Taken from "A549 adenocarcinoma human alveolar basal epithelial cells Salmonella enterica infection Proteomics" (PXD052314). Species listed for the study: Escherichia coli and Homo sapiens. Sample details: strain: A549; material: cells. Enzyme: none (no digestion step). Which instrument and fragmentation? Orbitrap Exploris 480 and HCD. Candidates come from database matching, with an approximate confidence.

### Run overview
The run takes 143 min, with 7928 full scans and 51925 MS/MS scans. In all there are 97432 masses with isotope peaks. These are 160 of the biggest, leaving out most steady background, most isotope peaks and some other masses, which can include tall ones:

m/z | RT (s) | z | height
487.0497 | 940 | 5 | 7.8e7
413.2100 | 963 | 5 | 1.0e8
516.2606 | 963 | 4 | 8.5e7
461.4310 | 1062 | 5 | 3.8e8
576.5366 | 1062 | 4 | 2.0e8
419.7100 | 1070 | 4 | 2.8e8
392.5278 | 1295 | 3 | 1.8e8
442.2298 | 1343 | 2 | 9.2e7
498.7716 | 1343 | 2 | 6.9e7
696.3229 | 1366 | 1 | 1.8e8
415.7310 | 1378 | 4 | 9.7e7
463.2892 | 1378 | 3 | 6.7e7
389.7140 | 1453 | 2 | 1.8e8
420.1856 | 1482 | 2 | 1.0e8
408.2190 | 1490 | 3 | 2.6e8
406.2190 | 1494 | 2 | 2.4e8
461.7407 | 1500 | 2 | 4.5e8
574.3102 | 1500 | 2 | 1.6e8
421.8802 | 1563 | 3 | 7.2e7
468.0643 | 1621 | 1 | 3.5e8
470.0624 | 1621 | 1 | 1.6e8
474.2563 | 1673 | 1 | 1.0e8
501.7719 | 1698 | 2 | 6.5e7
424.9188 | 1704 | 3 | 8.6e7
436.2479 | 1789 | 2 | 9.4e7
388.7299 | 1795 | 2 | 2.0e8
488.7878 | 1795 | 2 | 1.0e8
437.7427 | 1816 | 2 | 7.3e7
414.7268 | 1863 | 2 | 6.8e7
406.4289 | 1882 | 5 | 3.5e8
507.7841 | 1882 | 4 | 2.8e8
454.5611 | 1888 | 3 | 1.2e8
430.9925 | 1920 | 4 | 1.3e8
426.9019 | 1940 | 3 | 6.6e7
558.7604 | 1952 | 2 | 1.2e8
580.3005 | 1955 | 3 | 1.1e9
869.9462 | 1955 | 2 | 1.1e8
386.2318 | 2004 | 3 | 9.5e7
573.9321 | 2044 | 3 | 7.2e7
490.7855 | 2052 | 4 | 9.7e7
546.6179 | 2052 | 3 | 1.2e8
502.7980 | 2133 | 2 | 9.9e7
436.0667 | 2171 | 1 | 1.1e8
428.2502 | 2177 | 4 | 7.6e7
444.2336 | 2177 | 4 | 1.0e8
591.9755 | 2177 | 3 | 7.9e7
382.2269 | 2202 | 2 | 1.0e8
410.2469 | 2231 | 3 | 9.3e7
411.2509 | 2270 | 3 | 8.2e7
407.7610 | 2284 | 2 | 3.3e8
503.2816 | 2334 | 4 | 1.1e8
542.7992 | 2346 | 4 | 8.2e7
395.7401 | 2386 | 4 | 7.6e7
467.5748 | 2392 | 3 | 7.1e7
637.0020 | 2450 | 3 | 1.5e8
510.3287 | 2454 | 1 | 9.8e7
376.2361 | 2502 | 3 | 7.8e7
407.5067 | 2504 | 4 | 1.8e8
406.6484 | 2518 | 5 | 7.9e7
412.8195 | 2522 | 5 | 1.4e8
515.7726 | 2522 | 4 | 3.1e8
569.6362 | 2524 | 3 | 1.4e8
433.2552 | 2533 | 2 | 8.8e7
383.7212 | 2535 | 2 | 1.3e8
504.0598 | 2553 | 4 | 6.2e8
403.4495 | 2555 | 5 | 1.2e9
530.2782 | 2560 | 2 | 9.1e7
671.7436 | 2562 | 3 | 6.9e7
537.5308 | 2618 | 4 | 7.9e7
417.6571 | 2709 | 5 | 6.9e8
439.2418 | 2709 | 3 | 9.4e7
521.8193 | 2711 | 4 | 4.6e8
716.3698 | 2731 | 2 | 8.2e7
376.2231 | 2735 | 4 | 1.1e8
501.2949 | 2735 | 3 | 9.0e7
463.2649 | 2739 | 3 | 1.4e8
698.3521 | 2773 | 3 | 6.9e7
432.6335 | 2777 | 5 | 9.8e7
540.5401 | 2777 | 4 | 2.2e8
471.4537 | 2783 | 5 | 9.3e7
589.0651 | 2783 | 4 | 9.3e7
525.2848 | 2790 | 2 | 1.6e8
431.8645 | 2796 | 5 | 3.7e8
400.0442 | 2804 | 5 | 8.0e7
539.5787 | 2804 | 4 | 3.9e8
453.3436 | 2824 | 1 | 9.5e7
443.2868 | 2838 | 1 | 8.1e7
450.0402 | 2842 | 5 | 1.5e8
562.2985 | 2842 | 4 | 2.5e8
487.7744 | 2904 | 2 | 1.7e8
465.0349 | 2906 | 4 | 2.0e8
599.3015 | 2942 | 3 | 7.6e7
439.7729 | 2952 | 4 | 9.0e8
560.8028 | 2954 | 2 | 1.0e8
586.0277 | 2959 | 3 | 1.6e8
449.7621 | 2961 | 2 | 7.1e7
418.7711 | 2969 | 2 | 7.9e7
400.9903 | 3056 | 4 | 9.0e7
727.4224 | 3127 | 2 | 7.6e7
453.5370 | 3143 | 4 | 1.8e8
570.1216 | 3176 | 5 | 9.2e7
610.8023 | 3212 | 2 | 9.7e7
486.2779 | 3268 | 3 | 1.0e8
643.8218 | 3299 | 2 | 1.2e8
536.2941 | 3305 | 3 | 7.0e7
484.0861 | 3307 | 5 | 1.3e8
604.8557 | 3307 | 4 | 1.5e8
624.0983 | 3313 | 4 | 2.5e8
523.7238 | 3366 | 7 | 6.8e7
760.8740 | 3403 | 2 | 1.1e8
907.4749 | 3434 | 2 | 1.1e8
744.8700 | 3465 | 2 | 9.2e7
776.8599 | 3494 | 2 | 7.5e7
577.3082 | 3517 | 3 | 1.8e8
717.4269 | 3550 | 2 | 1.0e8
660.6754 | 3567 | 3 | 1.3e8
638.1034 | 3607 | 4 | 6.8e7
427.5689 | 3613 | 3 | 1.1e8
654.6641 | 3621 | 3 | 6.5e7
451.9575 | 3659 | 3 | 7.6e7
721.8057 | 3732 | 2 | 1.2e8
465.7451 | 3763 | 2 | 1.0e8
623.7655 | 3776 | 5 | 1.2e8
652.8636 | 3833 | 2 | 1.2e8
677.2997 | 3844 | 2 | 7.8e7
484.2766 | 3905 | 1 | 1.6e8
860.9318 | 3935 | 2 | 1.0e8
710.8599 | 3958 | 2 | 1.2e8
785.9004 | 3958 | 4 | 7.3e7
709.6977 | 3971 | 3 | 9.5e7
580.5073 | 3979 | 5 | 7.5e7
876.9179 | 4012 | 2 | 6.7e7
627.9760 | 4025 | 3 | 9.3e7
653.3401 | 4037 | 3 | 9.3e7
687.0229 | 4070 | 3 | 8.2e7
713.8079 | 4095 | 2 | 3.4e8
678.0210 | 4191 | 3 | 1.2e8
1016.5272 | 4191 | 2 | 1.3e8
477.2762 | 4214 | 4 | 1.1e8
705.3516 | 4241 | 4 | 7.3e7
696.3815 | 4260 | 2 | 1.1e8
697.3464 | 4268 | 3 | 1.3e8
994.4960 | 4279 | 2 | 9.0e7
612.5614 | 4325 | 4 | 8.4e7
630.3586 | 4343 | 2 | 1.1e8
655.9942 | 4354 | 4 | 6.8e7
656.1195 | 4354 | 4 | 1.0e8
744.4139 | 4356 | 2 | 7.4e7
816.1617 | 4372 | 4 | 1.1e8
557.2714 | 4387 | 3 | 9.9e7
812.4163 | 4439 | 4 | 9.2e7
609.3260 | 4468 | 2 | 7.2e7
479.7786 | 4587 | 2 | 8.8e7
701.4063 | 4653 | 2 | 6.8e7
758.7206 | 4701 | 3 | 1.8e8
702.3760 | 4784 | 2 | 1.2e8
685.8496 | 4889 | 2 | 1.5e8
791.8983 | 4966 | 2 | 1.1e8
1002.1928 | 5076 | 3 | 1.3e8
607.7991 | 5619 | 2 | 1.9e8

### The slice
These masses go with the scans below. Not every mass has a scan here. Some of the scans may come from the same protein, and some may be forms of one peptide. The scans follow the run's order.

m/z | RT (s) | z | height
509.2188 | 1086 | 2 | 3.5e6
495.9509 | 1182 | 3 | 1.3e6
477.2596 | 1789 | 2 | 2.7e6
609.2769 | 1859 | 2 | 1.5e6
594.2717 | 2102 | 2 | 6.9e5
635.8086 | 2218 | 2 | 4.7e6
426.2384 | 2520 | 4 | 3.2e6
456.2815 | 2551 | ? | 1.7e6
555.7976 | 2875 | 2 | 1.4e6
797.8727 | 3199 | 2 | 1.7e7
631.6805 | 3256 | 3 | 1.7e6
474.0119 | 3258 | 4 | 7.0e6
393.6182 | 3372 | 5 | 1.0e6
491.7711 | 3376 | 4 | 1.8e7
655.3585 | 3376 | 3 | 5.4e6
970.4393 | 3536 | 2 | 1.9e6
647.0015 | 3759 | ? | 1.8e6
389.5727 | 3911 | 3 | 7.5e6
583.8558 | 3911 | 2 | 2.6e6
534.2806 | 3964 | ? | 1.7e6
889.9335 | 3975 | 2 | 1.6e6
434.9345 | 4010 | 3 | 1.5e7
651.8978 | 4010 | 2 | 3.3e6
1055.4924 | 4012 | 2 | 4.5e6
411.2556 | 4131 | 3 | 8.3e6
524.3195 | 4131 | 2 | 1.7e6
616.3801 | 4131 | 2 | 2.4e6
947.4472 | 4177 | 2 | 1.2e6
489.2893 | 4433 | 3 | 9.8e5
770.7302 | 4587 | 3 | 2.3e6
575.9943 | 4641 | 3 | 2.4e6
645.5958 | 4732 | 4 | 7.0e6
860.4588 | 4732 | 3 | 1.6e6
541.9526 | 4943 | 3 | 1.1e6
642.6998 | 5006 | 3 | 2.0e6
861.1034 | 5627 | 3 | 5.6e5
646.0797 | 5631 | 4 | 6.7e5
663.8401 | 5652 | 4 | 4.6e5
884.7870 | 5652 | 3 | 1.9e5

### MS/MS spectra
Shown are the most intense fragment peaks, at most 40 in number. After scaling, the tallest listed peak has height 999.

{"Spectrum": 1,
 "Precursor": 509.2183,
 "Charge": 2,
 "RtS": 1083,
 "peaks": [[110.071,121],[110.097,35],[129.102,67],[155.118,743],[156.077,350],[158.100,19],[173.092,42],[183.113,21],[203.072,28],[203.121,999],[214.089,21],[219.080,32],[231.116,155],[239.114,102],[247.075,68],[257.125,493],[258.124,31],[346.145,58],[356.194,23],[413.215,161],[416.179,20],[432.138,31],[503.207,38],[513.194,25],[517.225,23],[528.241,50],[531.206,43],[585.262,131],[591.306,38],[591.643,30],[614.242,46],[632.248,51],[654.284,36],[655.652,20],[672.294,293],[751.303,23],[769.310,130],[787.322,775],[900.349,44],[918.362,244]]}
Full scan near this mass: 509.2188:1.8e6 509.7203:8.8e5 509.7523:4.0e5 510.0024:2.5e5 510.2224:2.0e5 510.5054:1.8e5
Peak identities: immonium H (110.071), y1 (156.077), a2 (203.121), int(MD-CO) (219.080), b2 (231.116), y2-H2O (239.114), int(MD) (247.075), y2 (257.125), b3 (346.145), y3 (356.194), y4 (413.215), y5 (528.241), y6 (585.262), y7-H2O (654.284), y7 (672.294), y8-H2O (769.310), y8 (787.322), y9-H2O (900.349), y9 (918.362)
Best candidate: VMDSGDGVTH, very strong, 99%
Protein: Actin, cytoplasmic 2 (ACTG1, P63261) (or a close relative)

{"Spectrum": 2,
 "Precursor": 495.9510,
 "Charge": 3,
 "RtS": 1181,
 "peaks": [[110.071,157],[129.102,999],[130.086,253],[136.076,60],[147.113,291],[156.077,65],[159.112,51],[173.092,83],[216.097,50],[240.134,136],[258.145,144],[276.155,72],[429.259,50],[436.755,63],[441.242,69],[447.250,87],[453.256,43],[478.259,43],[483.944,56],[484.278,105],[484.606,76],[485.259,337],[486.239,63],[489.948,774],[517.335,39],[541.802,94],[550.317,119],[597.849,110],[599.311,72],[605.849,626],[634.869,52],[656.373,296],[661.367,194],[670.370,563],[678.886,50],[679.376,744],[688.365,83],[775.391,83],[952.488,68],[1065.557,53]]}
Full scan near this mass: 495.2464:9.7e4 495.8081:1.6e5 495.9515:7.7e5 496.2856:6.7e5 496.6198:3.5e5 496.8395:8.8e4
Peak identities: y1-H2O (129.102), y1-NH3 (130.086), y1 (147.113), a2 (173.092), y2-H2O (258.145), y2 (276.155), y10+++ (429.259), b8++ (485.259), parent-H2O+++ (489.948), y4 (517.335), b9++ (541.802), b5 (599.311), b10++ (605.849), y10-NH3++ (634.869), b11-H2O++ (661.367), b11++ (670.370), b8-NH3 (952.488)
Best candidate: AEREIVRDIKEK, very strong, 99%
Protein: Actin, cytoplasmic 2 (ACTG1, P63261) (or a close relative)

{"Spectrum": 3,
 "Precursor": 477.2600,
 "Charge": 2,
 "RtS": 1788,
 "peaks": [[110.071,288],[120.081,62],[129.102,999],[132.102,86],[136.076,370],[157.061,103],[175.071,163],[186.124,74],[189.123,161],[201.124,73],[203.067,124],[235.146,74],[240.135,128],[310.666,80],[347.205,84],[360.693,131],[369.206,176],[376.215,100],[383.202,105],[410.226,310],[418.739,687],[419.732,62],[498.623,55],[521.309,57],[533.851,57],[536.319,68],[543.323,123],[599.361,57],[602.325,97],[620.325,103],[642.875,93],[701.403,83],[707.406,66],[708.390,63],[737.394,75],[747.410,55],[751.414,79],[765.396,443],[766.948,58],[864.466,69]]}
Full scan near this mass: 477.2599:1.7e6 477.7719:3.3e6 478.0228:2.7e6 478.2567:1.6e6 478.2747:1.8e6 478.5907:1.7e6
Peak identities: immonium Y (136.076), y2 (189.123), b2-H2O (240.135), b6++ (383.202), b6 (765.396), b7 (864.466)
Best candidate: KEKLCYVA, strong, 90%
Protein: Actin, cytoplasmic 2 (ACTG1, P63261) (or a close relative)

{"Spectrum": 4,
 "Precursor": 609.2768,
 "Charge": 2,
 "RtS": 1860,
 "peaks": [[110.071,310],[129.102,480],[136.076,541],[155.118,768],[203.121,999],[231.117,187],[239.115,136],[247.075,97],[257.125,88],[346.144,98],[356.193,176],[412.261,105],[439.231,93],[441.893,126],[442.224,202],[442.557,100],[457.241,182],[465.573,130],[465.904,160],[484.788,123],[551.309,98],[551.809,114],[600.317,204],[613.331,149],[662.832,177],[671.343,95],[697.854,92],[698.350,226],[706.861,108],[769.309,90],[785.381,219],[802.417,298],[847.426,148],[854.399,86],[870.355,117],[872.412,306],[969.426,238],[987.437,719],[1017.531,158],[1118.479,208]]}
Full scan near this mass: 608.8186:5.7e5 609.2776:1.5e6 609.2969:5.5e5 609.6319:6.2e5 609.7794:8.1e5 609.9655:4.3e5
Compared with scan 1, this peptide measures about 200.12 Da heavier. Shared peaks include that scan's b2 and b3. Moved by the same mass: that scan's y1 to 356.193 (y3 here), y2 to 457.241 (y4 here), y4 to 613.331 (y6 here), y6 to 785.381 (y8 here), y7 to 872.412 (y9 here).
Peak identities: immonium H (110.071), a2 (203.121), b2 (231.117), int(TH) (239.115), int(MD) (247.075), b3 (346.144), y3 (356.193), y4-H2O (439.231), y4 (457.241), y6 (613.331), y8 (785.381), y9-H2O (854.399), y9 (872.412), y10-H2O (969.426), y10 (987.437), y11 (1118.479)
Best candidate: VMDSGDGVTHTV, very strong, 99%
Protein: Actin, cytoplasmic 2 (ACTG1, P63261) (or a close relative)

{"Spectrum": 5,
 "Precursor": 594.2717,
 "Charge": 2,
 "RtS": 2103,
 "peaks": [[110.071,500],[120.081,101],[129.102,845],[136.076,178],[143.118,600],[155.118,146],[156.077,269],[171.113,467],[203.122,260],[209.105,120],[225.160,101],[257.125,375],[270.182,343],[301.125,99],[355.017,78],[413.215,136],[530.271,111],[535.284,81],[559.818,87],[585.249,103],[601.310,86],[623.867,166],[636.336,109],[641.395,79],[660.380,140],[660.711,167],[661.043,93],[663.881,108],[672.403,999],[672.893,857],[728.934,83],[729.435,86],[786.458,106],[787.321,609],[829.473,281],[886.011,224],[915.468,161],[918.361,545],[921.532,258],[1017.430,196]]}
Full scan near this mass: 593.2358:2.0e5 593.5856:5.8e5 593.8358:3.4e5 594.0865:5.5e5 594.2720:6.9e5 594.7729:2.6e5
Compared with scan 1, the neutral mass is about 170.11 Da heavier. Recurring here: that scan's y1, y2, y4, y8 and y9.
Peak identities: immonium H (110.071), a2 (143.118), y1 (156.077), b2 (171.113), y2 (257.125), b3 (270.182), y4 (413.215), y8 (787.321), y9 (918.361), y10 (1017.430)
Best candidate: GIVMDSGDGVTH, very strong, 99%
Protein: Actin, cytoplasmic 2 (ACTG1, P63261) (or a close relative)
Probable co-eluting peptide: KTYHALSNLPKARAALTSARTT (4+, m/z 593.59): b4 (530.271), y5 (535.284), b5 (601.310), y6 (636.336), b8 (915.468)

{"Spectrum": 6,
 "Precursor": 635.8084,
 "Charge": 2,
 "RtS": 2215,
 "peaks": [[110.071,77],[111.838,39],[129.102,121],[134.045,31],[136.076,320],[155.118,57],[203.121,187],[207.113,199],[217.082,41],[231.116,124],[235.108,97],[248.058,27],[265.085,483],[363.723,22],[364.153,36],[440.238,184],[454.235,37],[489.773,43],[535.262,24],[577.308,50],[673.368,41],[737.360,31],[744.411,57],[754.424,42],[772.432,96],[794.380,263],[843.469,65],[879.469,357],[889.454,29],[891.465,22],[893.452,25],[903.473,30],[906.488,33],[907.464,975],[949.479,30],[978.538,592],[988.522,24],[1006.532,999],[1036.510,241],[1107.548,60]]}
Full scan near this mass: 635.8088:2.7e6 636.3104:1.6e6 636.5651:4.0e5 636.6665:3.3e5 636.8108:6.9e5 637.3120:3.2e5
Peak identities: y1 (134.045), immonium Y (136.076), int(VM-CO) (203.121), a2 (207.113), int(VM) (231.116), b2 (235.108), y2 (265.085), y3 (364.153), b9++ (454.235), b5 (535.262), b7 (737.360), b8 (794.380), a9 (879.469), b9-H2O (889.454), b9 (907.464), y9 (949.479), a10 (978.538), b10-H2O (988.522), b10 (1006.532), y10 (1036.510), y11 (1107.548)
Best candidate: YASGRTTGIVMD, very strong, 99%
Protein: Actin, cytoplasmic 2 (ACTG1, P63261) (or a close relative)

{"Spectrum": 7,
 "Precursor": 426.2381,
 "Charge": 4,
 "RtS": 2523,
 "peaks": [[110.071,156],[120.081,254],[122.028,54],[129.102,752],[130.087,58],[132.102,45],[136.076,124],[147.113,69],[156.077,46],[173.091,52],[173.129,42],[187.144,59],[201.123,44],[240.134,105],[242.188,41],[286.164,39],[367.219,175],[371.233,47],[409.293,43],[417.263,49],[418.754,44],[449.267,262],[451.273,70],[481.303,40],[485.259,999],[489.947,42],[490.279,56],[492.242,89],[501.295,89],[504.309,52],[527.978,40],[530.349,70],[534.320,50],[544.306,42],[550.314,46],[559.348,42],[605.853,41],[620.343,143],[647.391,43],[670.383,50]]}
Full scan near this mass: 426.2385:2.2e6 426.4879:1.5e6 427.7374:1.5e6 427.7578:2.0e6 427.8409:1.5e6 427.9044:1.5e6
Compared with scan 2, the neutral mass is about 216.09 Da heavier. Shared peaks include scan 2's b8++ and b10++. Moved by the same mass, divided by the ion's charge: that scan's y2 to 492.242 (y4 here), y10+++ to 501.295 (y12+++ here).
Peak identities: y1 (122.028), a2 (173.091), y6++ (367.219), int(IKE) (371.233), b8++ (485.259), b12+++ (489.947), b12+++ isotope (490.279), y4 (492.242), y12+++ (501.295), y13+++ (544.306), b10++ (605.853), y5 (620.343)
Best candidate: AEREIVRDIKEKLC, very strong, 99%
Protein: Actin, cytoplasmic 2 (ACTG1, P63261) (or a close relative)

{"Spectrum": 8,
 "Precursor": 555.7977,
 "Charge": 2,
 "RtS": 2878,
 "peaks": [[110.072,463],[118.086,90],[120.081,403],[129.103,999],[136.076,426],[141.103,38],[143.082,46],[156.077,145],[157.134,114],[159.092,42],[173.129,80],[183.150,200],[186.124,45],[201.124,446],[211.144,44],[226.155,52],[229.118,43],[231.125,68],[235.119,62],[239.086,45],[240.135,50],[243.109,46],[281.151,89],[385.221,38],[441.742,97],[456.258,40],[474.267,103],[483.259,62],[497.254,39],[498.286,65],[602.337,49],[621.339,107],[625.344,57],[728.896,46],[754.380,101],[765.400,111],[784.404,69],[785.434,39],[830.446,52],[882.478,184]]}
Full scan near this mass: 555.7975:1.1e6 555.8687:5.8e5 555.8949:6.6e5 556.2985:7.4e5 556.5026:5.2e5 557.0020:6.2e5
Peak identities: y1 (118.086), immonium Y (136.076), a2 (201.124), b2 (229.118), b4-NH3++ (235.119), y2 (281.151), y7++ (441.742), b8++ (497.254), y8++ (498.286), y5 (625.344), y6 (754.380), b7 (830.446), y7 (882.478)
Best candidate: DIKEKLCYV, very strong, 99%
Protein: Actin, cytoplasmic 2 (ACTG1, P63261) (or a close relative)

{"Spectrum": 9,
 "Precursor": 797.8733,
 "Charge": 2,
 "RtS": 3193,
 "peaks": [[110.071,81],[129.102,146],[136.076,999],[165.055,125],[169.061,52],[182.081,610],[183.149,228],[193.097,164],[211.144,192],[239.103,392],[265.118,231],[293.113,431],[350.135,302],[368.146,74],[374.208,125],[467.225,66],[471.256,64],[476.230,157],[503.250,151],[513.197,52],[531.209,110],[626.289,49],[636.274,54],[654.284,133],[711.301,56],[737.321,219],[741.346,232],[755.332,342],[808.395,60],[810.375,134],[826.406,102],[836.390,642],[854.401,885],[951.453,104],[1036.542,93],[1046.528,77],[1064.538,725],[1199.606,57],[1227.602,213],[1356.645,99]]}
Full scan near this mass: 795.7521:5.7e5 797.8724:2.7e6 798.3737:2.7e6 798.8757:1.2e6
Peak identities: immonium H (110.071), immonium Y (136.076), y1 (182.081), int(PI-CO) (183.149), int(PI) (211.144), y2 (239.103), int(YE-CO) (265.118), int(YE) (293.113), y3-H2O (350.135), y3 (368.146), int(PIY) (374.208), b10-H2O++ (467.225), b10++ (476.230), int(PIYE) (503.250), y4-H2O (513.197), y4 (531.209), y5-H2O (626.289), b7-H2O (636.274), b7 (654.284), b8-H2O (737.321), y6 (741.346), b8 (755.332), a9 (826.406), b9-H2O (836.390), b9 (854.401), b10 (951.453), a11 (1036.542), b11-H2O (1046.528), b11 (1064.538), a12 (1199.606), b12 (1227.602), b13 (1356.645)
Best candidate: SGDGVTHTVPIYEGY, very strong, 99%
Protein: Actin, cytoplasmic 2 (ACTG1, P63261) (or a close relative)

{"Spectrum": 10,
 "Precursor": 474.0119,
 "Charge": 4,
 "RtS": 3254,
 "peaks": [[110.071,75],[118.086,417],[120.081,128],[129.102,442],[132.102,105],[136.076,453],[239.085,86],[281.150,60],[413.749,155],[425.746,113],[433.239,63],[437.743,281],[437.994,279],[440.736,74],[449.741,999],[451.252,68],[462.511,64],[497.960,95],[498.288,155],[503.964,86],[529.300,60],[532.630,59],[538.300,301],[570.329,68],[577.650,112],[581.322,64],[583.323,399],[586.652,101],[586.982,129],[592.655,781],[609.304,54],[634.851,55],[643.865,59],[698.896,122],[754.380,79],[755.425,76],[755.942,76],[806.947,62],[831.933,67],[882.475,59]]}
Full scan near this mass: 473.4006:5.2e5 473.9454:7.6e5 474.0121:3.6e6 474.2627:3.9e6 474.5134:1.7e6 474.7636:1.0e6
Compared with scan 8, this peptide measures about 782.44 Da heavier. Recurring here: scan 8's y1, y2, y6, y7 and y8++.
Peak identities: y1 (118.086), immonium Y (136.076), y2 (281.150), b7-H2O++ (440.736), b7++ (449.741), y8++ (498.288), b12+++ (503.964), b13+++ (538.300), b9++ (570.329), b14+++ (592.655), b10++ (634.851), b11++ (698.896), y6 (754.380), b13++ (806.947), y7 (882.475)
Best candidate: EREIVRDIKEKLCYV, very strong, 99%
Protein: Actin, cytoplasmic 2 (ACTG1, P63261) (or a close relative)

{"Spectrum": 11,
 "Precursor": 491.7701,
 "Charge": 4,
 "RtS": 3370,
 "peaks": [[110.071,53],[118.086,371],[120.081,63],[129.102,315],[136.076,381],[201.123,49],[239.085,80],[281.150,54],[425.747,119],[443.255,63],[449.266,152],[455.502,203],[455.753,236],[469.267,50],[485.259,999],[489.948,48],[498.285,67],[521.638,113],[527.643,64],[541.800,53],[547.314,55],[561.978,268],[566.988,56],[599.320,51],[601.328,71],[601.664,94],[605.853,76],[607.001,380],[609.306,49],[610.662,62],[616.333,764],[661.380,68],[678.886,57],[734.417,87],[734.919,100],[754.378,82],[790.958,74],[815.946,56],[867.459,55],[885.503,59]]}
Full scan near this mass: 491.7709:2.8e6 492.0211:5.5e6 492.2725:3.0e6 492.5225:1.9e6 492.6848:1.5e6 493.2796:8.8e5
Against scan 10, this peptide measures about 71.03 Da heavier. Recurring here: that scan's y1, y2, y6 and y8++. Shifted by that mass, divided by the ion's charge: that scan's b7++ to 485.259 (b8++ here), b9++ to 605.853 (b10++ here), b11++ to 734.417 (b12++ here), b12+++ to 527.643 (b13+++ here), b13+++ to 561.978 (b14+++ here).
Peak identities: y1 (118.086), immonium Y (136.076), y2 (281.150), b8++ (485.259), b12+++ (489.948), y8++ (498.285), b13+++ (527.643), b9++ (541.800), b14+++ (561.978), b5 (599.320), b10++ (605.853), b15+++ (616.333), b12++ (734.417), b12++ isotope (734.919), y6 (754.378), b13++ (790.958)
Best candidate: AEREIVRDIKEKLCYV, very strong, 99%
Protein: Actin, cytoplasmic 2 (ACTG1, P63261) (or a close relative)

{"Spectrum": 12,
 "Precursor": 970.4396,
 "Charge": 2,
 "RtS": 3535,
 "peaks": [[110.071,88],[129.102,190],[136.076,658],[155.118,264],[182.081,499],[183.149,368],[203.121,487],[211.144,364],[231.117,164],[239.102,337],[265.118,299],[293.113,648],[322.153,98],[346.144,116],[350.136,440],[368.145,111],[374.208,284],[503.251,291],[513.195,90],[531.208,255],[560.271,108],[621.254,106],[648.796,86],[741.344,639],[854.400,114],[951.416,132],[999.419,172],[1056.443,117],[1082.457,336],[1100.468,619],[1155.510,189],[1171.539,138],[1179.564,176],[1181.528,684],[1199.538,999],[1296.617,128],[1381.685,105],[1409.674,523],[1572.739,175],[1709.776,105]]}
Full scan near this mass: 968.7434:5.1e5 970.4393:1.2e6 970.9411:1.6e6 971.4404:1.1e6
Against scan 9, the neutral mass is about 345.13 Da heavier. Recurring here: that scan's y1, y2, y3, y4 and y6. Shifted by that mass, divided by the ion's charge: that scan's b7 to 999.419 (b10 here), b8 to 1100.468 (b11 here), b9 to 1199.538 (b12 here), b10++ to 648.796 (b13++ here), b11 to 1409.674 (b14 here).
Peak identities: immonium H (110.071), immonium Y (136.076), y1 (182.081), int(PI-CO) (183.149), a2 (203.121), int(PI) (211.144), b2 (231.117), y2 (239.102), int(YE-CO) (265.118), int(YE) (293.113), b3 (346.144), y3-H2O (350.136), y3 (368.145), int(PIY) (374.208), int(PIYE) (503.251), y4-H2O (513.195), y4 (531.208), int(PIYEG) (560.271), b13++ (648.796), y6 (741.344), b10 (999.419), b11-H2O (1082.457), b11 (1100.468), a12 (1171.539), y10 (1179.564), b12-H2O (1181.528), b12 (1199.538), a14 (1381.685), b14 (1409.674), b15 (1572.739), y16 (1709.776)
Best candidate: VMDSGDGVTHTVPIYEGY, very strong, 99%
Protein: Actin, cytoplasmic 2 (ACTG1, P63261) (or a close relative)

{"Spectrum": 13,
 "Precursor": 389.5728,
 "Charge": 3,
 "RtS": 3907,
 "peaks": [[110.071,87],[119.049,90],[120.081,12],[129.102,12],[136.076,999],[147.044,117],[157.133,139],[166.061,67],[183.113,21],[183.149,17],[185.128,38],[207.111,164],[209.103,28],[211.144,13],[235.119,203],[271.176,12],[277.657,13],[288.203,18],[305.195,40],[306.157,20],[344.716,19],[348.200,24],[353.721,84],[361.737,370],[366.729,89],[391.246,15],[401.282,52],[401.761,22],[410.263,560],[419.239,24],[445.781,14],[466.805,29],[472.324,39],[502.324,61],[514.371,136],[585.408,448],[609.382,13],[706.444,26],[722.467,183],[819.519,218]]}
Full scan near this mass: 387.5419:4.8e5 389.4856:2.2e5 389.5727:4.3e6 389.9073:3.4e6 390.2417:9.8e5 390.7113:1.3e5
Peak identities: immonium H (110.071), immonium Y (136.076), int(AL-CO) (157.133), int(LP-CO) (183.149), int(AL) (185.128), a2 (207.111), int(HA) (209.103), int(LP) (211.144), int(PH) (235.119), y2-NH3 (271.176), y2 (288.203), int(PHA) (306.157), int(LPH) (348.200), y6++ (361.737), y7++ (410.263), int(ALPH) (419.239), y8++ (466.805), y9++ (502.324), y4 (514.371), y5 (585.408), y6 (722.467), y7 (819.519)
Best candidate: YALPHAILRL, very strong, 99%
Protein: Actin, cytoplasmic 2 (ACTG1, P63261) (or a close relative)

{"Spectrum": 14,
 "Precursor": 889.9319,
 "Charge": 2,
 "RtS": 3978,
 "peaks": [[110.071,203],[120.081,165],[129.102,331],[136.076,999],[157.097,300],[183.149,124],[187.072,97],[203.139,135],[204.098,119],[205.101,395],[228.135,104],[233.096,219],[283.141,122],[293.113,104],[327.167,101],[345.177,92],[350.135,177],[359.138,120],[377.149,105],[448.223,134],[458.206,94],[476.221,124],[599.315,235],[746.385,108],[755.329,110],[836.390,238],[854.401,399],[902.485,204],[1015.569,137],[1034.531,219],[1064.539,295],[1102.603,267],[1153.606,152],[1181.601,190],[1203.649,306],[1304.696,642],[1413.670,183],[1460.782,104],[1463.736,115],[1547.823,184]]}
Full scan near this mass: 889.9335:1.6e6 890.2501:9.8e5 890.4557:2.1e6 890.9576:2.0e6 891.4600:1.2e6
Relative to scan 9, the neutral mass is about 184.12 Da heavier. The peaks in common include that scan's b8, b9 and b11.
Peak identities: immonium H (110.071), immonium Y (136.076), y2 (203.139), int(YEG) (350.135), b8 (755.329), b9-H2O (836.390), b9 (854.401), b11 (1064.539), b14 (1413.670)
Best candidate: SGDGVTHTVPIYEGYAL, strong, 90%
Protein: Actin, cytoplasmic 2 (ACTG1, P63261) (or a close relative)
Probable co-eluting peptide: TMSGVTTSLRFPGQLNA (2+, m/z 890.46): y2 (204.098), b2 (233.096), b4 (377.149), b5 (476.221), y6 (599.315), y7 (746.385), y8 (902.485), y9 (1015.569), b10 (1034.531), y10 (1102.603), b11 (1181.601), y11 (1203.649), y12 (1304.696), y14 (1460.782), b14 (1463.736), y15 (1547.823)

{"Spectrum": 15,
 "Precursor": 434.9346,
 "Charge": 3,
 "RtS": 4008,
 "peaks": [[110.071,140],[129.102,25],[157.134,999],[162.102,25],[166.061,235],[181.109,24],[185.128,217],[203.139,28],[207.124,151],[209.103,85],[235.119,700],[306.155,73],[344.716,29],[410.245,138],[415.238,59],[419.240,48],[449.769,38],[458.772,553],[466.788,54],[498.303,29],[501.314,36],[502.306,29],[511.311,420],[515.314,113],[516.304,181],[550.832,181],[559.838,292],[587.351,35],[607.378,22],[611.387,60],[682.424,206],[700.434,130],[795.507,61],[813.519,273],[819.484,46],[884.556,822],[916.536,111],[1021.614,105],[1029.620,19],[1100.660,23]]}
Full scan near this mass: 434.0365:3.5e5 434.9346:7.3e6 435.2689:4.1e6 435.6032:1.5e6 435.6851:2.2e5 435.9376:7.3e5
Peak identities: immonium H (110.071), a2 (157.134), int(HA-CO) (181.109), b2 (185.128), y2 (203.139), int(PH-CO) (207.124), int(HA) (209.103), int(PH) (235.119), int(PHA) (306.155), b4 (419.240), int(LRLD) (498.303), y9-H2O++ (502.306), y9++ (511.311), b10++ (550.832), y10++ (559.838), y5 (587.351), b11++ (607.378), y6-H2O (682.424), y6 (700.434), y7-H2O (795.507), y7 (813.519), y8 (884.556), y9 (1021.614), b10 (1100.660)
Best candidate: ALPHAILRLDLA, very strong, 99%
Protein: Actin, cytoplasmic 2 (ACTG1, P63261) (or a close relative)

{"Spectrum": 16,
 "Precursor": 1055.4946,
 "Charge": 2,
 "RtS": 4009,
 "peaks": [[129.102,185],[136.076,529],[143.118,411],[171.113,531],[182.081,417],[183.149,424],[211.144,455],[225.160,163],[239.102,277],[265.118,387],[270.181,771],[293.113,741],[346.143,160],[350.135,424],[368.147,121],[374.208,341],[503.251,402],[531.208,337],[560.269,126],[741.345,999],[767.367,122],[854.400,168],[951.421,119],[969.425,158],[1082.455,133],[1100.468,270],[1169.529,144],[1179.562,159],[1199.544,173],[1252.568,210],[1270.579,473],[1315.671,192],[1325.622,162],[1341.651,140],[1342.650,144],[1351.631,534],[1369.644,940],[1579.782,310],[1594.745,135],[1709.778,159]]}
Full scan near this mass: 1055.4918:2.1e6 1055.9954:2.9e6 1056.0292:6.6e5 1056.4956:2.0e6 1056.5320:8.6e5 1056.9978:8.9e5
Against scan 12, this peptide measures about 170.11 Da heavier. Recurring here: scan 12's y1, y2, y3, y4, y6, y10 and y16. Shifted by that mass: that scan's b10 to 1169.529 (b12 here), b11 to 1270.579 (b13 here), b12 to 1369.644 (b14 here), b14 to 1579.782 (b16 here).
Peak identities: immonium Y (136.076), a2 (143.118), b2 (171.113), y1 (182.081), int(PI-CO) (183.149), int(PI) (211.144), y2 (239.102), int(YE-CO) (265.118), b3 (270.181), int(YE) (293.113), int(VMD) (346.143), y3-H2O (350.135), y3 (368.147), int(PIY) (374.208), int(PIYE) (503.251), y4 (531.208), int(PIYEG) (560.269), y6 (741.345), b12 (1169.529), y10 (1179.562), b13-H2O (1252.568), b13 (1270.579), a14 (1341.651), a14 isotope (1342.650), b14-H2O (1351.631), b14 (1369.644), b16 (1579.782), y15 (1594.745), y16 (1709.778)
Best candidate: GIVMDSGDGVTHTVPIYEGY, very strong, 99%
Protein: Actin, cytoplasmic 2 (ACTG1, P63261) (or a close relative)

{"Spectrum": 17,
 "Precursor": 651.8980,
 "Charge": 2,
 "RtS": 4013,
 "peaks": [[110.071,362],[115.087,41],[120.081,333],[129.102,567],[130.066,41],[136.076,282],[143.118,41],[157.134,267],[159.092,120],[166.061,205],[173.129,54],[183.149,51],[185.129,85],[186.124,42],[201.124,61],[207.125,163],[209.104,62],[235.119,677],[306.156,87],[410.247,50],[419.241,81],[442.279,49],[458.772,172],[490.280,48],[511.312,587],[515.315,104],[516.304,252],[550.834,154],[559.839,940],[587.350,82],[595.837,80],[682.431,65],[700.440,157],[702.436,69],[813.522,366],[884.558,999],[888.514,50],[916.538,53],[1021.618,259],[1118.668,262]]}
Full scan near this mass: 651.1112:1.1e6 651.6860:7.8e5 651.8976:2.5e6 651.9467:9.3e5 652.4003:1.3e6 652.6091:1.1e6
The same neutral mass as scan 15, at another charge and at about the same time. Shared peaks include scan 15's b10++, y5, y6, y7, y8, y9, y9++ and y10++.
Peak identities: immonium H (110.071), a2 (157.134), b2 (185.129), int(PH-CO) (207.125), int(HA) (209.104), int(PH) (235.119), int(PHA) (306.156), b4 (419.241), b5 (490.280), y9++ (511.312), b10++ (550.834), y10++ (559.839), y5 (587.350), y6-H2O (682.431), y6 (700.440), y7 (813.522), y8 (884.558), y9 (1021.618), y10 (1118.668)
Best candidate: ALPHAILRLDLA, very strong, 99%
Protein: Actin, cytoplasmic 2 (ACTG1, P63261) (or a close relative)

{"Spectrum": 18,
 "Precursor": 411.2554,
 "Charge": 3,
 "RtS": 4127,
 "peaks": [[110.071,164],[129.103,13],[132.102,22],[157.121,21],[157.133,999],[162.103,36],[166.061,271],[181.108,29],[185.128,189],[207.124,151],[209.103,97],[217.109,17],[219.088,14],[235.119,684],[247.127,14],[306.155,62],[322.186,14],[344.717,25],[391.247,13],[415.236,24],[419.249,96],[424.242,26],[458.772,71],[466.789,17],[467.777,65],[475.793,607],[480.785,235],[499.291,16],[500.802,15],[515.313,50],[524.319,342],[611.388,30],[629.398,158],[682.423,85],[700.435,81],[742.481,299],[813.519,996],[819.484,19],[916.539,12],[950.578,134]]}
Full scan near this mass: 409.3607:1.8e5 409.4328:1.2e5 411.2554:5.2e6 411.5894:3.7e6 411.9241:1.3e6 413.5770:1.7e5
Against scan 17, this peptide measures about 71.04 Da lighter. The peaks in common include that scan's b2. Shifted by that mass, divided by the ion's charge: that scan's y6 to 629.398 (y5 here), y7 to 742.481 (y6 here), y8 to 813.519 (y7 here), y9 to 950.578 (y8 here), y9++ to 475.793 (y8++ here).
Peak identities: immonium H (110.071), y1 (132.102), a2 (157.133), int(HA-CO) (181.108), b2 (185.128), int(PH-CO) (207.124), int(HA) (209.103), int(PH) (235.119), y2 (247.127), int(PHA) (306.155), int(HAI) (322.186), y8-H2O++ (466.789), y8++ (475.793), y4-NH3 (499.291), y9-H2O++ (515.313), y9++ (524.319), y5-H2O (611.388), y5 (629.398), y6 (742.481), y7 (813.519), y8 (950.578)
Best candidate: ALPHAILRLDL, very strong, 99%
Protein: Actin, cytoplasmic 2 (ACTG1, P63261) (or a close relative)

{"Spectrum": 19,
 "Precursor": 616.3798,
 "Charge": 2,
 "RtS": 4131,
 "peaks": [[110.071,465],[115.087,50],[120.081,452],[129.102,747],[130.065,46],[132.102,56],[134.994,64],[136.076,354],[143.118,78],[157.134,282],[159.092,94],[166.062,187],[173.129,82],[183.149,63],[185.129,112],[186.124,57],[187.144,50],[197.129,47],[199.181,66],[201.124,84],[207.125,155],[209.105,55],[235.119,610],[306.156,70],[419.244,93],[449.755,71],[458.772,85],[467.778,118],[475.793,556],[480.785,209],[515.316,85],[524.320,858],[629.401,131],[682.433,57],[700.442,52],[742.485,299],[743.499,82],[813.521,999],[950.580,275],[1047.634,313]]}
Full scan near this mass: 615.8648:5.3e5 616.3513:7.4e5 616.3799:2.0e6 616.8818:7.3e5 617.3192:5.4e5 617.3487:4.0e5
The same neutral mass as scan 18, in a different charge state and at about the same time. Shared peaks include that scan's b2, y1, y5, y6, y7, y8, y8++ and y9++.
Peak identities: immonium H (110.071), y1 (132.102), a2 (157.134), b2 (185.129), int(PH-CO) (207.125), int(HA) (209.105), int(PH) (235.119), int(PHA) (306.156), b4 (419.244), y8++ (475.793), y9-H2O++ (515.316), y9++ (524.320), y5 (629.401), y6 (742.485), y7 (813.521), y8 (950.580), y9 (1047.634)
Best candidate: ALPHAILRLDL, very strong, 99%
Protein: Actin, cytoplasmic 2 (ACTG1, P63261) (or a close relative)

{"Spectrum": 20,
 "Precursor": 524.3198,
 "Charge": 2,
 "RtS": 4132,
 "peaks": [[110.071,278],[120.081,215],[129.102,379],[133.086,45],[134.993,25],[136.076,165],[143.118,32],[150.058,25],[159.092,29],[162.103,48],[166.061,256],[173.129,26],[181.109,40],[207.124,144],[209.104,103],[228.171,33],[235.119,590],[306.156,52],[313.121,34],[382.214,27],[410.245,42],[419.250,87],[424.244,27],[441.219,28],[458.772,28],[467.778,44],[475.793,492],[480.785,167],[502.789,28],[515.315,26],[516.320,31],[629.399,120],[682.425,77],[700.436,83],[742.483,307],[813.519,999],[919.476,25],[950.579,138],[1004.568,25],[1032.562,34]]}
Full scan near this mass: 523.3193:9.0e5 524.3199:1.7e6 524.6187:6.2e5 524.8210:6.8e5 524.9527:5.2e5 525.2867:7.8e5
Compared with scan 18, the neutral mass is about 184.12 Da lighter. The peaks in common include that scan's y5, y6, y7, y8 and y8++.
Peak identities: immonium H (110.071), int(HA-CO) (181.109), a2 (207.124), int(HA) (209.104), b2 (235.119), b3 (306.156), b8++ (458.772), y8++ (475.793), parent-H2O++ (515.315), y5 (629.399), y6 (742.483), y7 (813.519), y8 (950.579)
Best candidate: PHAILRLDL, very strong, 98%
Protein: Actin, cytoplasmic 2 (ACTG1, P63261) (or a close relative)

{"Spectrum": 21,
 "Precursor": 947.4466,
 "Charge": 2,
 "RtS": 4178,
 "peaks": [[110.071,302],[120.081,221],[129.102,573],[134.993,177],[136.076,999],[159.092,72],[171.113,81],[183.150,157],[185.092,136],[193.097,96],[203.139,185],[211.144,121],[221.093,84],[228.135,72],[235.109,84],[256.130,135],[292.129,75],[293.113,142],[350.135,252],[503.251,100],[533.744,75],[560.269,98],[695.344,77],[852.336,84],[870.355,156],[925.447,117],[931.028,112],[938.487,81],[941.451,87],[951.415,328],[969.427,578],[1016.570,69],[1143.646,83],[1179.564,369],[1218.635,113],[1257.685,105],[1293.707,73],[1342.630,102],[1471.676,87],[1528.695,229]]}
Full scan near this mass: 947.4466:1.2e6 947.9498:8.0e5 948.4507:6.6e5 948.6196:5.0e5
Relative to scan 14, the neutral mass is about 115.03 Da heavier. The peaks in common include scan 14's y2. Moved by the same mass: scan 14's b8 to 870.355 (b9 here), b9 to 969.427 (b10 here), b11 to 1179.564 (b12 here), b14 to 1528.695 (b15 here).
Peak identities: immonium H (110.071), immonium Y (136.076), int(PI-CO) (183.150), int(GY-CO) (193.097), y2 (203.139), int(PI) (211.144), int(GY) (221.093), int(YA) (235.109), int(GYA) (292.129), int(YE) (293.113), int(YEG) (350.135), int(PIYE) (503.251), b11++ (533.744), int(PIYEG) (560.269), b9 (870.355), b10-H2O (951.415), b10 (969.427), b12 (1179.564), b13 (1342.630), b14 (1471.676), b15 (1528.695)
Best candidate: DSGDGVTHTVPIYEGYAL, strong, 90%
Protein: Actin, cytoplasmic 2 (ACTG1, P63261) (or a close relative)

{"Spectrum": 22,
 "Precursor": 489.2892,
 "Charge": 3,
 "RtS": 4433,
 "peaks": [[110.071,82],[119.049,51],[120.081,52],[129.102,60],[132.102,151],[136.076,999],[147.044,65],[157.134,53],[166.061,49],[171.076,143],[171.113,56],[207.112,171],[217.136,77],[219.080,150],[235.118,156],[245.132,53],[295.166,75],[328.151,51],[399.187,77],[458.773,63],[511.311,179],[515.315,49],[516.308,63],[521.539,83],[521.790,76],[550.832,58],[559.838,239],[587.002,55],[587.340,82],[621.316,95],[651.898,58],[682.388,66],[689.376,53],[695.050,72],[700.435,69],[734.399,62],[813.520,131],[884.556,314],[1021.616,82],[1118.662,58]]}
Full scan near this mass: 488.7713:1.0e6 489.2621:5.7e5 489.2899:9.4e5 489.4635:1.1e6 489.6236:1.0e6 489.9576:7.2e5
Compared with scan 15, the neutral mass is about 163.06 Da heavier. Recurring here: that scan's y6, y7, y8, y9, y9++ and y10++.
Peak identities: immonium H (110.071), immonium Y (136.076), a2 (207.112), int(PH) (235.118), y9++ (511.311), y10-H2O++ (550.832), y10++ (559.838), y12++ (651.898), y6 (700.435), y7 (813.520), y8 (884.556), y9 (1021.616), y10 (1118.662)
Best candidate: YALPHAILRLDLA, very strong, 99%
Protein: Actin, cytoplasmic 2 (ACTG1, P63261) (or a close relative)

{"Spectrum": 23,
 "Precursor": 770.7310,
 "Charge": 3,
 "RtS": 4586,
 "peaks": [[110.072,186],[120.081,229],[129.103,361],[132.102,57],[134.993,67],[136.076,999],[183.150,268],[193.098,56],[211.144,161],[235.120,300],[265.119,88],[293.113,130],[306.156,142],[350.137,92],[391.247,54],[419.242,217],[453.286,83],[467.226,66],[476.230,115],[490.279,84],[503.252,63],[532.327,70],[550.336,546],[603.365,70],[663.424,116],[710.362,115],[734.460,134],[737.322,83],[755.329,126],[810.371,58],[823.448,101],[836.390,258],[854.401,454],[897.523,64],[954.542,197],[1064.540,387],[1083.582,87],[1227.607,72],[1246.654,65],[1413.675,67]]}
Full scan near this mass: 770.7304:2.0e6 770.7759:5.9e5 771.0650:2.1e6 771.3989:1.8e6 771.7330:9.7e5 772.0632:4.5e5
Against scan 14, this peptide measures about 531.32 Da heavier. Recurring here: scan 14's b8, b9, b11 and b14. Shifted by that mass: scan 14's y2 to 734.460 (y7 here).
Peak identities: immonium H (110.072), y1 (132.102), immonium Y (136.076), int(PI-CO) (183.150), int(PI) (211.144), int(PH) (235.120), int(YE-CO) (265.119), int(YE) (293.113), int(PHA) (306.156), int(YEG) (350.137), int(ALPH) (419.242), y4 (453.286), b10-H2O++ (467.226), b10++ (476.230), int(PIYE) (503.252), y5 (550.336), y6 (663.424), y7 (734.460), b8-H2O (737.322), b8 (755.329), b9-H2O (836.390), b9 (854.401), y8 (897.523), y9 (954.542), b11 (1064.540), y10 (1083.582), b12 (1227.607), y11 (1246.654), b14 (1413.675)
Best candidate: SGDGVTHTVPIYEGYALPHAIL, very strong, 99%
Protein: Actin, cytoplasmic 2 (ACTG1, P63261) (or a close relative)

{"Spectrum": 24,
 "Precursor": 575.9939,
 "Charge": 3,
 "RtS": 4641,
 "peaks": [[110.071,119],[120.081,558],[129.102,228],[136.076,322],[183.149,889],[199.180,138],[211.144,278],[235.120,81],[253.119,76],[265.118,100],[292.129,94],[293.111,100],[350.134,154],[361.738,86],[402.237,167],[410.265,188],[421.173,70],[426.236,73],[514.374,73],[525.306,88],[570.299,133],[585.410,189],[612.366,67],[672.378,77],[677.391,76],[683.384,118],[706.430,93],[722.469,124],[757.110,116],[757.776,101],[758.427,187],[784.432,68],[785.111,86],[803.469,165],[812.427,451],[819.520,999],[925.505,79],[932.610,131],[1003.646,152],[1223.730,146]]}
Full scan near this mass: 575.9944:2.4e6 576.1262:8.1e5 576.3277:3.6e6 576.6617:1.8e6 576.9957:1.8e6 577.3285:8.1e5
Against scan 13, this peptide measures about 559.26 Da heavier. The peaks in common include scan 13's y4, y5, y6, y6++, y7 and y7++.
Peak identities: immonium H (110.071), immonium Y (136.076), a2 (183.149), b2 (211.144), int(PH) (235.120), int(GYA) (292.129), int(YEG) (350.134), y6++ (361.738), y7++ (410.265), int(EGYA) (421.173), y4 (514.374), y5 (585.410), y11++ (612.366), y6 (722.469), y13++ (758.427), y7 (819.520), y8 (932.610), y9 (1003.646), y11 (1223.730)
Best candidate: PIYEGYALPHAILRL, very strong, 99%
Protein: Actin, cytoplasmic 2 (ACTG1, P63261) (or a close relative)

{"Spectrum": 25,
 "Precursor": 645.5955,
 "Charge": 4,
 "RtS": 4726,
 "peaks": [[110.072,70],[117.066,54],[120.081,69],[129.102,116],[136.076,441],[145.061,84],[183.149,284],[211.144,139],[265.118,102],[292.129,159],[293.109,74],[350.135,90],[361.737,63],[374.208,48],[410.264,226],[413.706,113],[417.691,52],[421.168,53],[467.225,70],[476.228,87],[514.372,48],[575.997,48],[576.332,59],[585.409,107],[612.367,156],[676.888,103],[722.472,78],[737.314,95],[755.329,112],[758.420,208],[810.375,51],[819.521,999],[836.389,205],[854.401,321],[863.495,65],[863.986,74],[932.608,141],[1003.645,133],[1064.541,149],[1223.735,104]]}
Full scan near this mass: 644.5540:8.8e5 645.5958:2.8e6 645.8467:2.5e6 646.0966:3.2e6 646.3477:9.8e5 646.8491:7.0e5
Relative to scan 23, this peptide measures about 269.18 Da heavier. The peaks in common include that scan's b8, b9, b10++ and b11. Shifted by that mass: that scan's y4 to 722.472 (y6 here), y5 to 819.521 (y7 here), y6 to 932.608 (y8 here), y7 to 1003.645 (y9 here), y9 to 1223.735 (y11 here).
Peak identities: immonium H (110.072), a2 (117.066), immonium Y (136.076), b2 (145.061), int(PI-CO) (183.149), int(PI) (211.144), int(GYA) (292.129), int(YEG) (350.135), y6++ (361.737), int(PIY) (374.208), y7++ (410.264), b10-H2O++ (467.225), b10++ (476.228), y4 (514.372), y15+++ (575.997), y15+++ isotope (576.332), y5 (585.409), y11++ (612.367), y12++ (676.888), y6 (722.472), b8-H2O (737.314), b8 (755.329), y13++ (758.420), y7 (819.521), b9-H2O (836.389), b9 (854.401), y15++ (863.495), y8 (932.608), y9 (1003.645), b11 (1064.541), y11 (1223.735)
Best candidate: SGDGVTHTVPIYEGYALPHAILRL, very strong, 99%
Protein: Actin, cytoplasmic 2 (ACTG1, P63261) (or a close relative)

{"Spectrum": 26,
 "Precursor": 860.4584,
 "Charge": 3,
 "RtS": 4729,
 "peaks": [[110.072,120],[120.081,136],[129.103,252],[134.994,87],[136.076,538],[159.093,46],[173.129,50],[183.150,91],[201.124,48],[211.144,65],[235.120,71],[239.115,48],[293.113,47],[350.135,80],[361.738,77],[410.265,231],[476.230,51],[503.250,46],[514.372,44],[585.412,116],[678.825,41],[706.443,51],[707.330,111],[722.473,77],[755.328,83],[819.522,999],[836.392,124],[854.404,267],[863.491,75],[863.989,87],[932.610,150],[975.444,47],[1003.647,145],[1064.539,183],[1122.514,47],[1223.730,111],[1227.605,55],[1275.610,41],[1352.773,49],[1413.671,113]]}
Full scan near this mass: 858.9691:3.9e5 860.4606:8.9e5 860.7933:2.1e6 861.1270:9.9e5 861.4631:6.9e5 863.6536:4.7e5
The same neutral mass as scan 25, at another charge and at about the same time. Recurring here: scan 25's y6, y6++, y7, y7++, y8, y9, y11 and y15++.
Peak identities: immonium H (110.072), immonium Y (136.076), int(VT-CO) (173.129), int(PI-CO) (183.150), int(VT) (201.124), int(PI) (211.144), int(PH) (235.120), int(TH) (239.115), int(YE) (293.113), int(YEG) (350.135), y6++ (361.738), y7++ (410.265), b10++ (476.230), int(PIYE) (503.250), y4 (514.372), y5 (585.412), b13++ (678.825), y6 (722.473), b8 (755.328), y7 (819.522), b9-H2O (836.392), b9 (854.404), y15++ (863.491), y15++ isotope (863.989), y8 (932.610), y9 (1003.647), b11 (1064.539), y11 (1223.730), b12 (1227.605), y12 (1352.773), b14 (1413.671)
Best candidate: SGDGVTHTVPIYEGYALPHAILRL, very strong, 99%
Protein: Actin, cytoplasmic 2 (ACTG1, P63261) (or a close relative)

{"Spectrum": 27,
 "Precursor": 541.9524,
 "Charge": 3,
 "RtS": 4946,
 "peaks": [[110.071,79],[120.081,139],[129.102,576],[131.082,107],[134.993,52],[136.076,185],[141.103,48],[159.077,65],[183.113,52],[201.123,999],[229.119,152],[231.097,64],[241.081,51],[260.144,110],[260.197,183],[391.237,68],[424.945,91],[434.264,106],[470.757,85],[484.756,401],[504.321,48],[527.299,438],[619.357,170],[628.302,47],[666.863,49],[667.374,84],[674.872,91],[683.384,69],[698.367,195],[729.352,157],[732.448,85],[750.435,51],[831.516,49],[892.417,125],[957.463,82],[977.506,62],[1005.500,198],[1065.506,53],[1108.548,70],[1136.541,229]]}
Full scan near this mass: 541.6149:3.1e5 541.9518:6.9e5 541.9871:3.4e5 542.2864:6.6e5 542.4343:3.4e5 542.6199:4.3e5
Peak identities: immonium Y (136.076), a2 (201.123), b2 (229.119), y2 (260.197), y3 (391.237), y4 (504.321), b6 (628.302), y12++ (698.367), b9 (957.463)
Best candidate: DLAGRDLTDYLMKI, strong, 90%
Protein: Actin, cytoplasmic 2 (ACTG1, P63261) (or a close relative)

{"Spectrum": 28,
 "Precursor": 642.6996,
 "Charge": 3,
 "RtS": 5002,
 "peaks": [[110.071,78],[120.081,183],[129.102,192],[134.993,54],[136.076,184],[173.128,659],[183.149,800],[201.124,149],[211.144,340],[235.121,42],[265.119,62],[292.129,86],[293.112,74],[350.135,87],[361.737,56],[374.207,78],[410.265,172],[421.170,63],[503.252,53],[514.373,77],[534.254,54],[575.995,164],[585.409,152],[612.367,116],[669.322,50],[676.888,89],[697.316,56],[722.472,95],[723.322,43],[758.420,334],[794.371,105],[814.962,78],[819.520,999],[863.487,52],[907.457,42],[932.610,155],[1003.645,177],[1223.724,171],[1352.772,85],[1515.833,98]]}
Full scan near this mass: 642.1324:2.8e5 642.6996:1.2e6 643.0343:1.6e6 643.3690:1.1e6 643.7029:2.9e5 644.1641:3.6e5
Relative to scan 24, this peptide measures about 200.12 Da heavier. Shared peaks include scan 24's y6++, y7, y7++, y8, y9, y11, y11++ and y13++.
Peak identities: immonium H (110.071), immonium Y (136.076), a2 (173.128), int(PI-CO) (183.149), b2 (201.124), int(PI) (211.144), int(PH) (235.121), int(YE-CO) (265.119), int(GYA) (292.129), int(YE) (293.112), int(YEG) (350.135), y6++ (361.737), int(PIY) (374.207), y7++ (410.265), int(EGYA) (421.170), int(PIYE) (503.252), y4 (514.373), y15+++ (575.995), y5 (585.409), y11++ (612.367), y12++ (676.888), y6 (722.472), y13++ (758.420), y14++ (814.962), y7 (819.520), y15++ (863.487), y8 (932.610), y9 (1003.645), y11 (1223.724), y12 (1352.772), y13 (1515.833)
Best candidate: TVPIYEGYALPHAILRL, very strong, 99%
Protein: Actin, cytoplasmic 2 (ACTG1, P63261) (or a close relative)

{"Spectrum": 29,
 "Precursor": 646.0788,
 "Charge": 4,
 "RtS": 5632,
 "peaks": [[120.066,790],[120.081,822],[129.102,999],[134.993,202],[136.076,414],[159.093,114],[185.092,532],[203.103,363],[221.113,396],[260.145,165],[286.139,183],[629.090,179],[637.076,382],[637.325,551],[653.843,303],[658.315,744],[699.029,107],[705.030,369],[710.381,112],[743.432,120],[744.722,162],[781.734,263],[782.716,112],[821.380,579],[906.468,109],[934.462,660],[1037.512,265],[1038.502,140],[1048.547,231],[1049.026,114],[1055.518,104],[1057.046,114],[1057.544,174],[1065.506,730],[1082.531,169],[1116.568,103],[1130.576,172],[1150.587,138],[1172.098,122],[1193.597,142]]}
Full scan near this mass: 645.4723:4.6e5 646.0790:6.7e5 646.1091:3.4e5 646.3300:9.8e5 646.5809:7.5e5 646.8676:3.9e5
Peak identities: y1 (120.066), immonium F (120.081), immonium Y (136.076), y2-H2O (203.103), y2 (221.113), int(MK) (260.145), b11++ (653.843), b6 (658.315), b18+++ (705.030), b12++ (710.381), b7 (821.380), a8 (906.468), b8 (934.462), a9 (1037.512), b18++ (1057.046), b18++ isotope (1057.544), b9 (1065.506), b19++ (1130.576), b20-H2O++ (1172.098), b10 (1193.597)
Best candidate: GRDLTDYLMKILTERGYSFTTT, very strong, 99%
Protein: Actin, cytoplasmic 2 (ACTG1, P63261) (or a close relative)

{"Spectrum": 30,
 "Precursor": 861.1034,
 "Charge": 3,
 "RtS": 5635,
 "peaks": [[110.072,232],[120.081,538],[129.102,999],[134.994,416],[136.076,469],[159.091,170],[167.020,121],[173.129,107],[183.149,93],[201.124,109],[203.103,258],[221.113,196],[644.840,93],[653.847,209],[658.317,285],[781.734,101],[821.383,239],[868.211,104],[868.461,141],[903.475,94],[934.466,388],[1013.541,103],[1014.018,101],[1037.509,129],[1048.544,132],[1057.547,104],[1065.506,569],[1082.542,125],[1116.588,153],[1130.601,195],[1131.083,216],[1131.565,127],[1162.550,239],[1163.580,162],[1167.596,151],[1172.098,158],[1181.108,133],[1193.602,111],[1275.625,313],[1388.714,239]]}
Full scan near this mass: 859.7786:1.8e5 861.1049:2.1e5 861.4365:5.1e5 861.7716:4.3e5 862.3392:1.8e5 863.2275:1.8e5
Same neutral mass as scan 29, at another charge and at about the same time. Shared peaks include that scan's b6, b7, b8, b9, b10, b11++ and y2.
Peak identities: immonium F (120.081), immonium Y (136.076), y2-H2O (203.103), y2 (221.113), b11-H2O++ (644.840), b11++ (653.847), b6 (658.317), b7 (821.383), b15++ (903.475), b8 (934.466), b17++ (1013.541), a9 (1037.509), b18-NH3++ (1048.544), b9 (1065.506), y10 (1162.550), b20-H2O++ (1172.098), b20++ (1181.108), b10 (1193.602), y11 (1275.625), y12 (1388.714)
Best candidate: GRDLTDYLMKILTERGYSFTTT, strong, 90%
Protein: Actin, cytoplasmic 2 (ACTG1, P63261) (or a close relative)

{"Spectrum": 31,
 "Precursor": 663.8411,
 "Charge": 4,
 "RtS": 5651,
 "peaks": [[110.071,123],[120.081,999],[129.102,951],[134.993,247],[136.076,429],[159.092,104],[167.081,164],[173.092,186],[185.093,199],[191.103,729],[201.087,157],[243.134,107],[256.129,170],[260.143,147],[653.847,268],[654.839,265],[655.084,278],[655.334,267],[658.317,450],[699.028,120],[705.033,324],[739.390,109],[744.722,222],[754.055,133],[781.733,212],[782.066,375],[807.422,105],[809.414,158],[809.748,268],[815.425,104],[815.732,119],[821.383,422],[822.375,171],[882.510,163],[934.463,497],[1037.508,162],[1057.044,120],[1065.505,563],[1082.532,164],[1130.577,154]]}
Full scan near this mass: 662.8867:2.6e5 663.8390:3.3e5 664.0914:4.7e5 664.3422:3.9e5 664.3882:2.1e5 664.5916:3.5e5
Against scan 30, this peptide measures about 71.05 Da heavier. Shared peaks include scan 30's b6, b7, b8, b9 and b11++.
Peak identities: immonium F (120.081), immonium Y (136.076), y2-H2O (173.092), y2 (191.103), int(MK) (260.143), b11++ (653.847), b6 (658.317), b18+++ (705.033), b19+++ (754.055), b7 (821.383), b8 (934.463), a9 (1037.508), b18++ (1057.044), b9 (1065.505), b19++ (1130.577)
Best candidate: GRDLTDYLMKILTERGYSFTTTA, strong, 90%
Protein: Actin, cytoplasmic 2 (ACTG1, P63261) (or a close relative)

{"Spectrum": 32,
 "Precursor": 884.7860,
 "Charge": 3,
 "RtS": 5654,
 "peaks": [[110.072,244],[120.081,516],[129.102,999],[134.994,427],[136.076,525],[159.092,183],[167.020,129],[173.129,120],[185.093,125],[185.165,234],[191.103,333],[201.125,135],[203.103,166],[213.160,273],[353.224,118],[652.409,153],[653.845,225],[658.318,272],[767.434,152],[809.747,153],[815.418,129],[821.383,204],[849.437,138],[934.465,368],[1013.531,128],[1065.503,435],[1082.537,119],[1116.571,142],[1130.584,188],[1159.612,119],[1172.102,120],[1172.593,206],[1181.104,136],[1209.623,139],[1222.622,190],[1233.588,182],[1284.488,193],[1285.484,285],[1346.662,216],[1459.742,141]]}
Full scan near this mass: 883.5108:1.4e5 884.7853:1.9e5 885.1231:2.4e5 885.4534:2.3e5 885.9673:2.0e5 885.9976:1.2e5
The same neutral mass as scan 31, at another charge and at about the same time. Recurring here: that scan's b6, b7, b8, b9, b11++, b19++ and y2.
Peak identities: immonium F (120.081), immonium Y (136.076), int(TT-H2O) (185.093), y2 (191.103), int(TT) (203.103), b11++ (653.845), b6 (658.318), b7 (821.383), b8 (934.465), b17++ (1013.531), b9 (1065.503), b19++ (1130.584), b20-H2O++ (1172.102), b20-NH3++ (1172.593), b20++ (1181.104), b21-H2O++ (1222.622), y11 (1233.588), y12 (1346.662), y13 (1459.742)
Best candidate: GRDLTDYLMKILTERGYSFTTTA, very strong, 99%
Protein: Actin, cytoplasmic 2 (ACTG1, P63261) (or a close relative)

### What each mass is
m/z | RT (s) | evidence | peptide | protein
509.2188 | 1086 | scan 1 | VMDSGDGVTH | ACTG1 (or a close relative)
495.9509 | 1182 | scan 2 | AEREIVRDIKEK | ACTG1 (or a close relative)
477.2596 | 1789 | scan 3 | KEKLCYVA | ACTG1 (or a close relative)
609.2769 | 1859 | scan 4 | VMDSGDGVTHTV | ACTG1 (or a close relative)
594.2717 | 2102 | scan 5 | GIVMDSGDGVTH | ACTG1 (or a close relative)
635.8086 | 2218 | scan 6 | YASGRTTGIVMD | ACTG1 (or a close relative)
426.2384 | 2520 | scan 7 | AEREIVRDIKEKLC | ACTG1 (or a close relative)
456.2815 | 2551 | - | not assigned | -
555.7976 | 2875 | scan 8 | DIKEKLCYV | ACTG1 (or a close relative)
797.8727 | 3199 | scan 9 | SGDGVTHTVPIYEGY | ACTG1 (or a close relative)
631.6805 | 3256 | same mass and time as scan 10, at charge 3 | EREIVRDIKEKLCYV | ACTG1 (or a close relative)
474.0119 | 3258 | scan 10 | EREIVRDIKEKLCYV | ACTG1 (or a close relative)
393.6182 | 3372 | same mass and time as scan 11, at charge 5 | AEREIVRDIKEKLCYV | ACTG1 (or a close relative)
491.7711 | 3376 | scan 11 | AEREIVRDIKEKLCYV | ACTG1 (or a close relative)
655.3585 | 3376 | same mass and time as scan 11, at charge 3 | AEREIVRDIKEKLCYV | ACTG1 (or a close relative)
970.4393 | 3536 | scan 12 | VMDSGDGVTHTVPIYEGY | ACTG1 (or a close relative)
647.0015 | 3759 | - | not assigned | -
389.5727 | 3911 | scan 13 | YALPHAILRL | ACTG1 (or a close relative)
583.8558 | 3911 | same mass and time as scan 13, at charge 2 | YALPHAILRL | ACTG1 (or a close relative)
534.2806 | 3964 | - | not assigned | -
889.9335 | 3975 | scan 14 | SGDGVTHTVPIYEGYAL | ACTG1 (or a close relative)
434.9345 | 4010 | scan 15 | ALPHAILRLDLA | ACTG1 (or a close relative)
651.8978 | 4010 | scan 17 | ALPHAILRLDLA | ACTG1 (or a close relative)
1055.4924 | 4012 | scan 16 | GIVMDSGDGVTHTVPIYEGY | ACTG1 (or a close relative)
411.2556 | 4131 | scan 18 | ALPHAILRLDL | ACTG1 (or a close relative)
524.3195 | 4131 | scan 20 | PHAILRLDL | ACTG1 (or a close relative)
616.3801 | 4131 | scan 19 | ALPHAILRLDL | ACTG1 (or a close relative)
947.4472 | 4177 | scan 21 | DSGDGVTHTVPIYEGYAL | ACTG1 (or a close relative)
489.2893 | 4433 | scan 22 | YALPHAILRLDLA | ACTG1 (or a close relative)
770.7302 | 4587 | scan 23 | SGDGVTHTVPIYEGYALPHAIL | ACTG1 (or a close relative)
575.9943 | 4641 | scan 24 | PIYEGYALPHAILRL | ACTG1 (or a close relative)
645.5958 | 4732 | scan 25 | SGDGVTHTVPIYEGYALPHAILRL | ACTG1 (or a close relative)
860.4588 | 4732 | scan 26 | SGDGVTHTVPIYEGYALPHAILRL | ACTG1 (or a close relative)
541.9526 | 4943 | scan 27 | DLAGRDLTDYLMKI | ACTG1 (or a close relative)
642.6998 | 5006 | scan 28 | TVPIYEGYALPHAILRL | ACTG1 (or a close relative)
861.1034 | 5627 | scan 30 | GRDLTDYLMKILTERGYSFTTT | ACTG1 (or a close relative)
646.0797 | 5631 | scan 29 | GRDLTDYLMKILTERGYSFTTT | ACTG1 (or a close relative)
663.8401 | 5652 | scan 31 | GRDLTDYLMKILTERGYSFTTTA | ACTG1 (or a close relative)
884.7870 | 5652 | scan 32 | GRDLTDYLMKILTERGYSFTTTA | ACTG1 (or a close relative)

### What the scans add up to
- Scans 1, 2, 3, 4, 5, 6, 7, 8, 9, 10, 11, 12, 13, 14, 15, 16, 17, 18, 19, 20, 21, 22, 23, 24, 25, 26, 27, 28, 29, 30, 31 and 32: 27 peptides of Actin, cytoplasmic 2 (ACTG1, P63261). These scans cover residues 143-220 of its 375 residues. Each could also come from a close relative.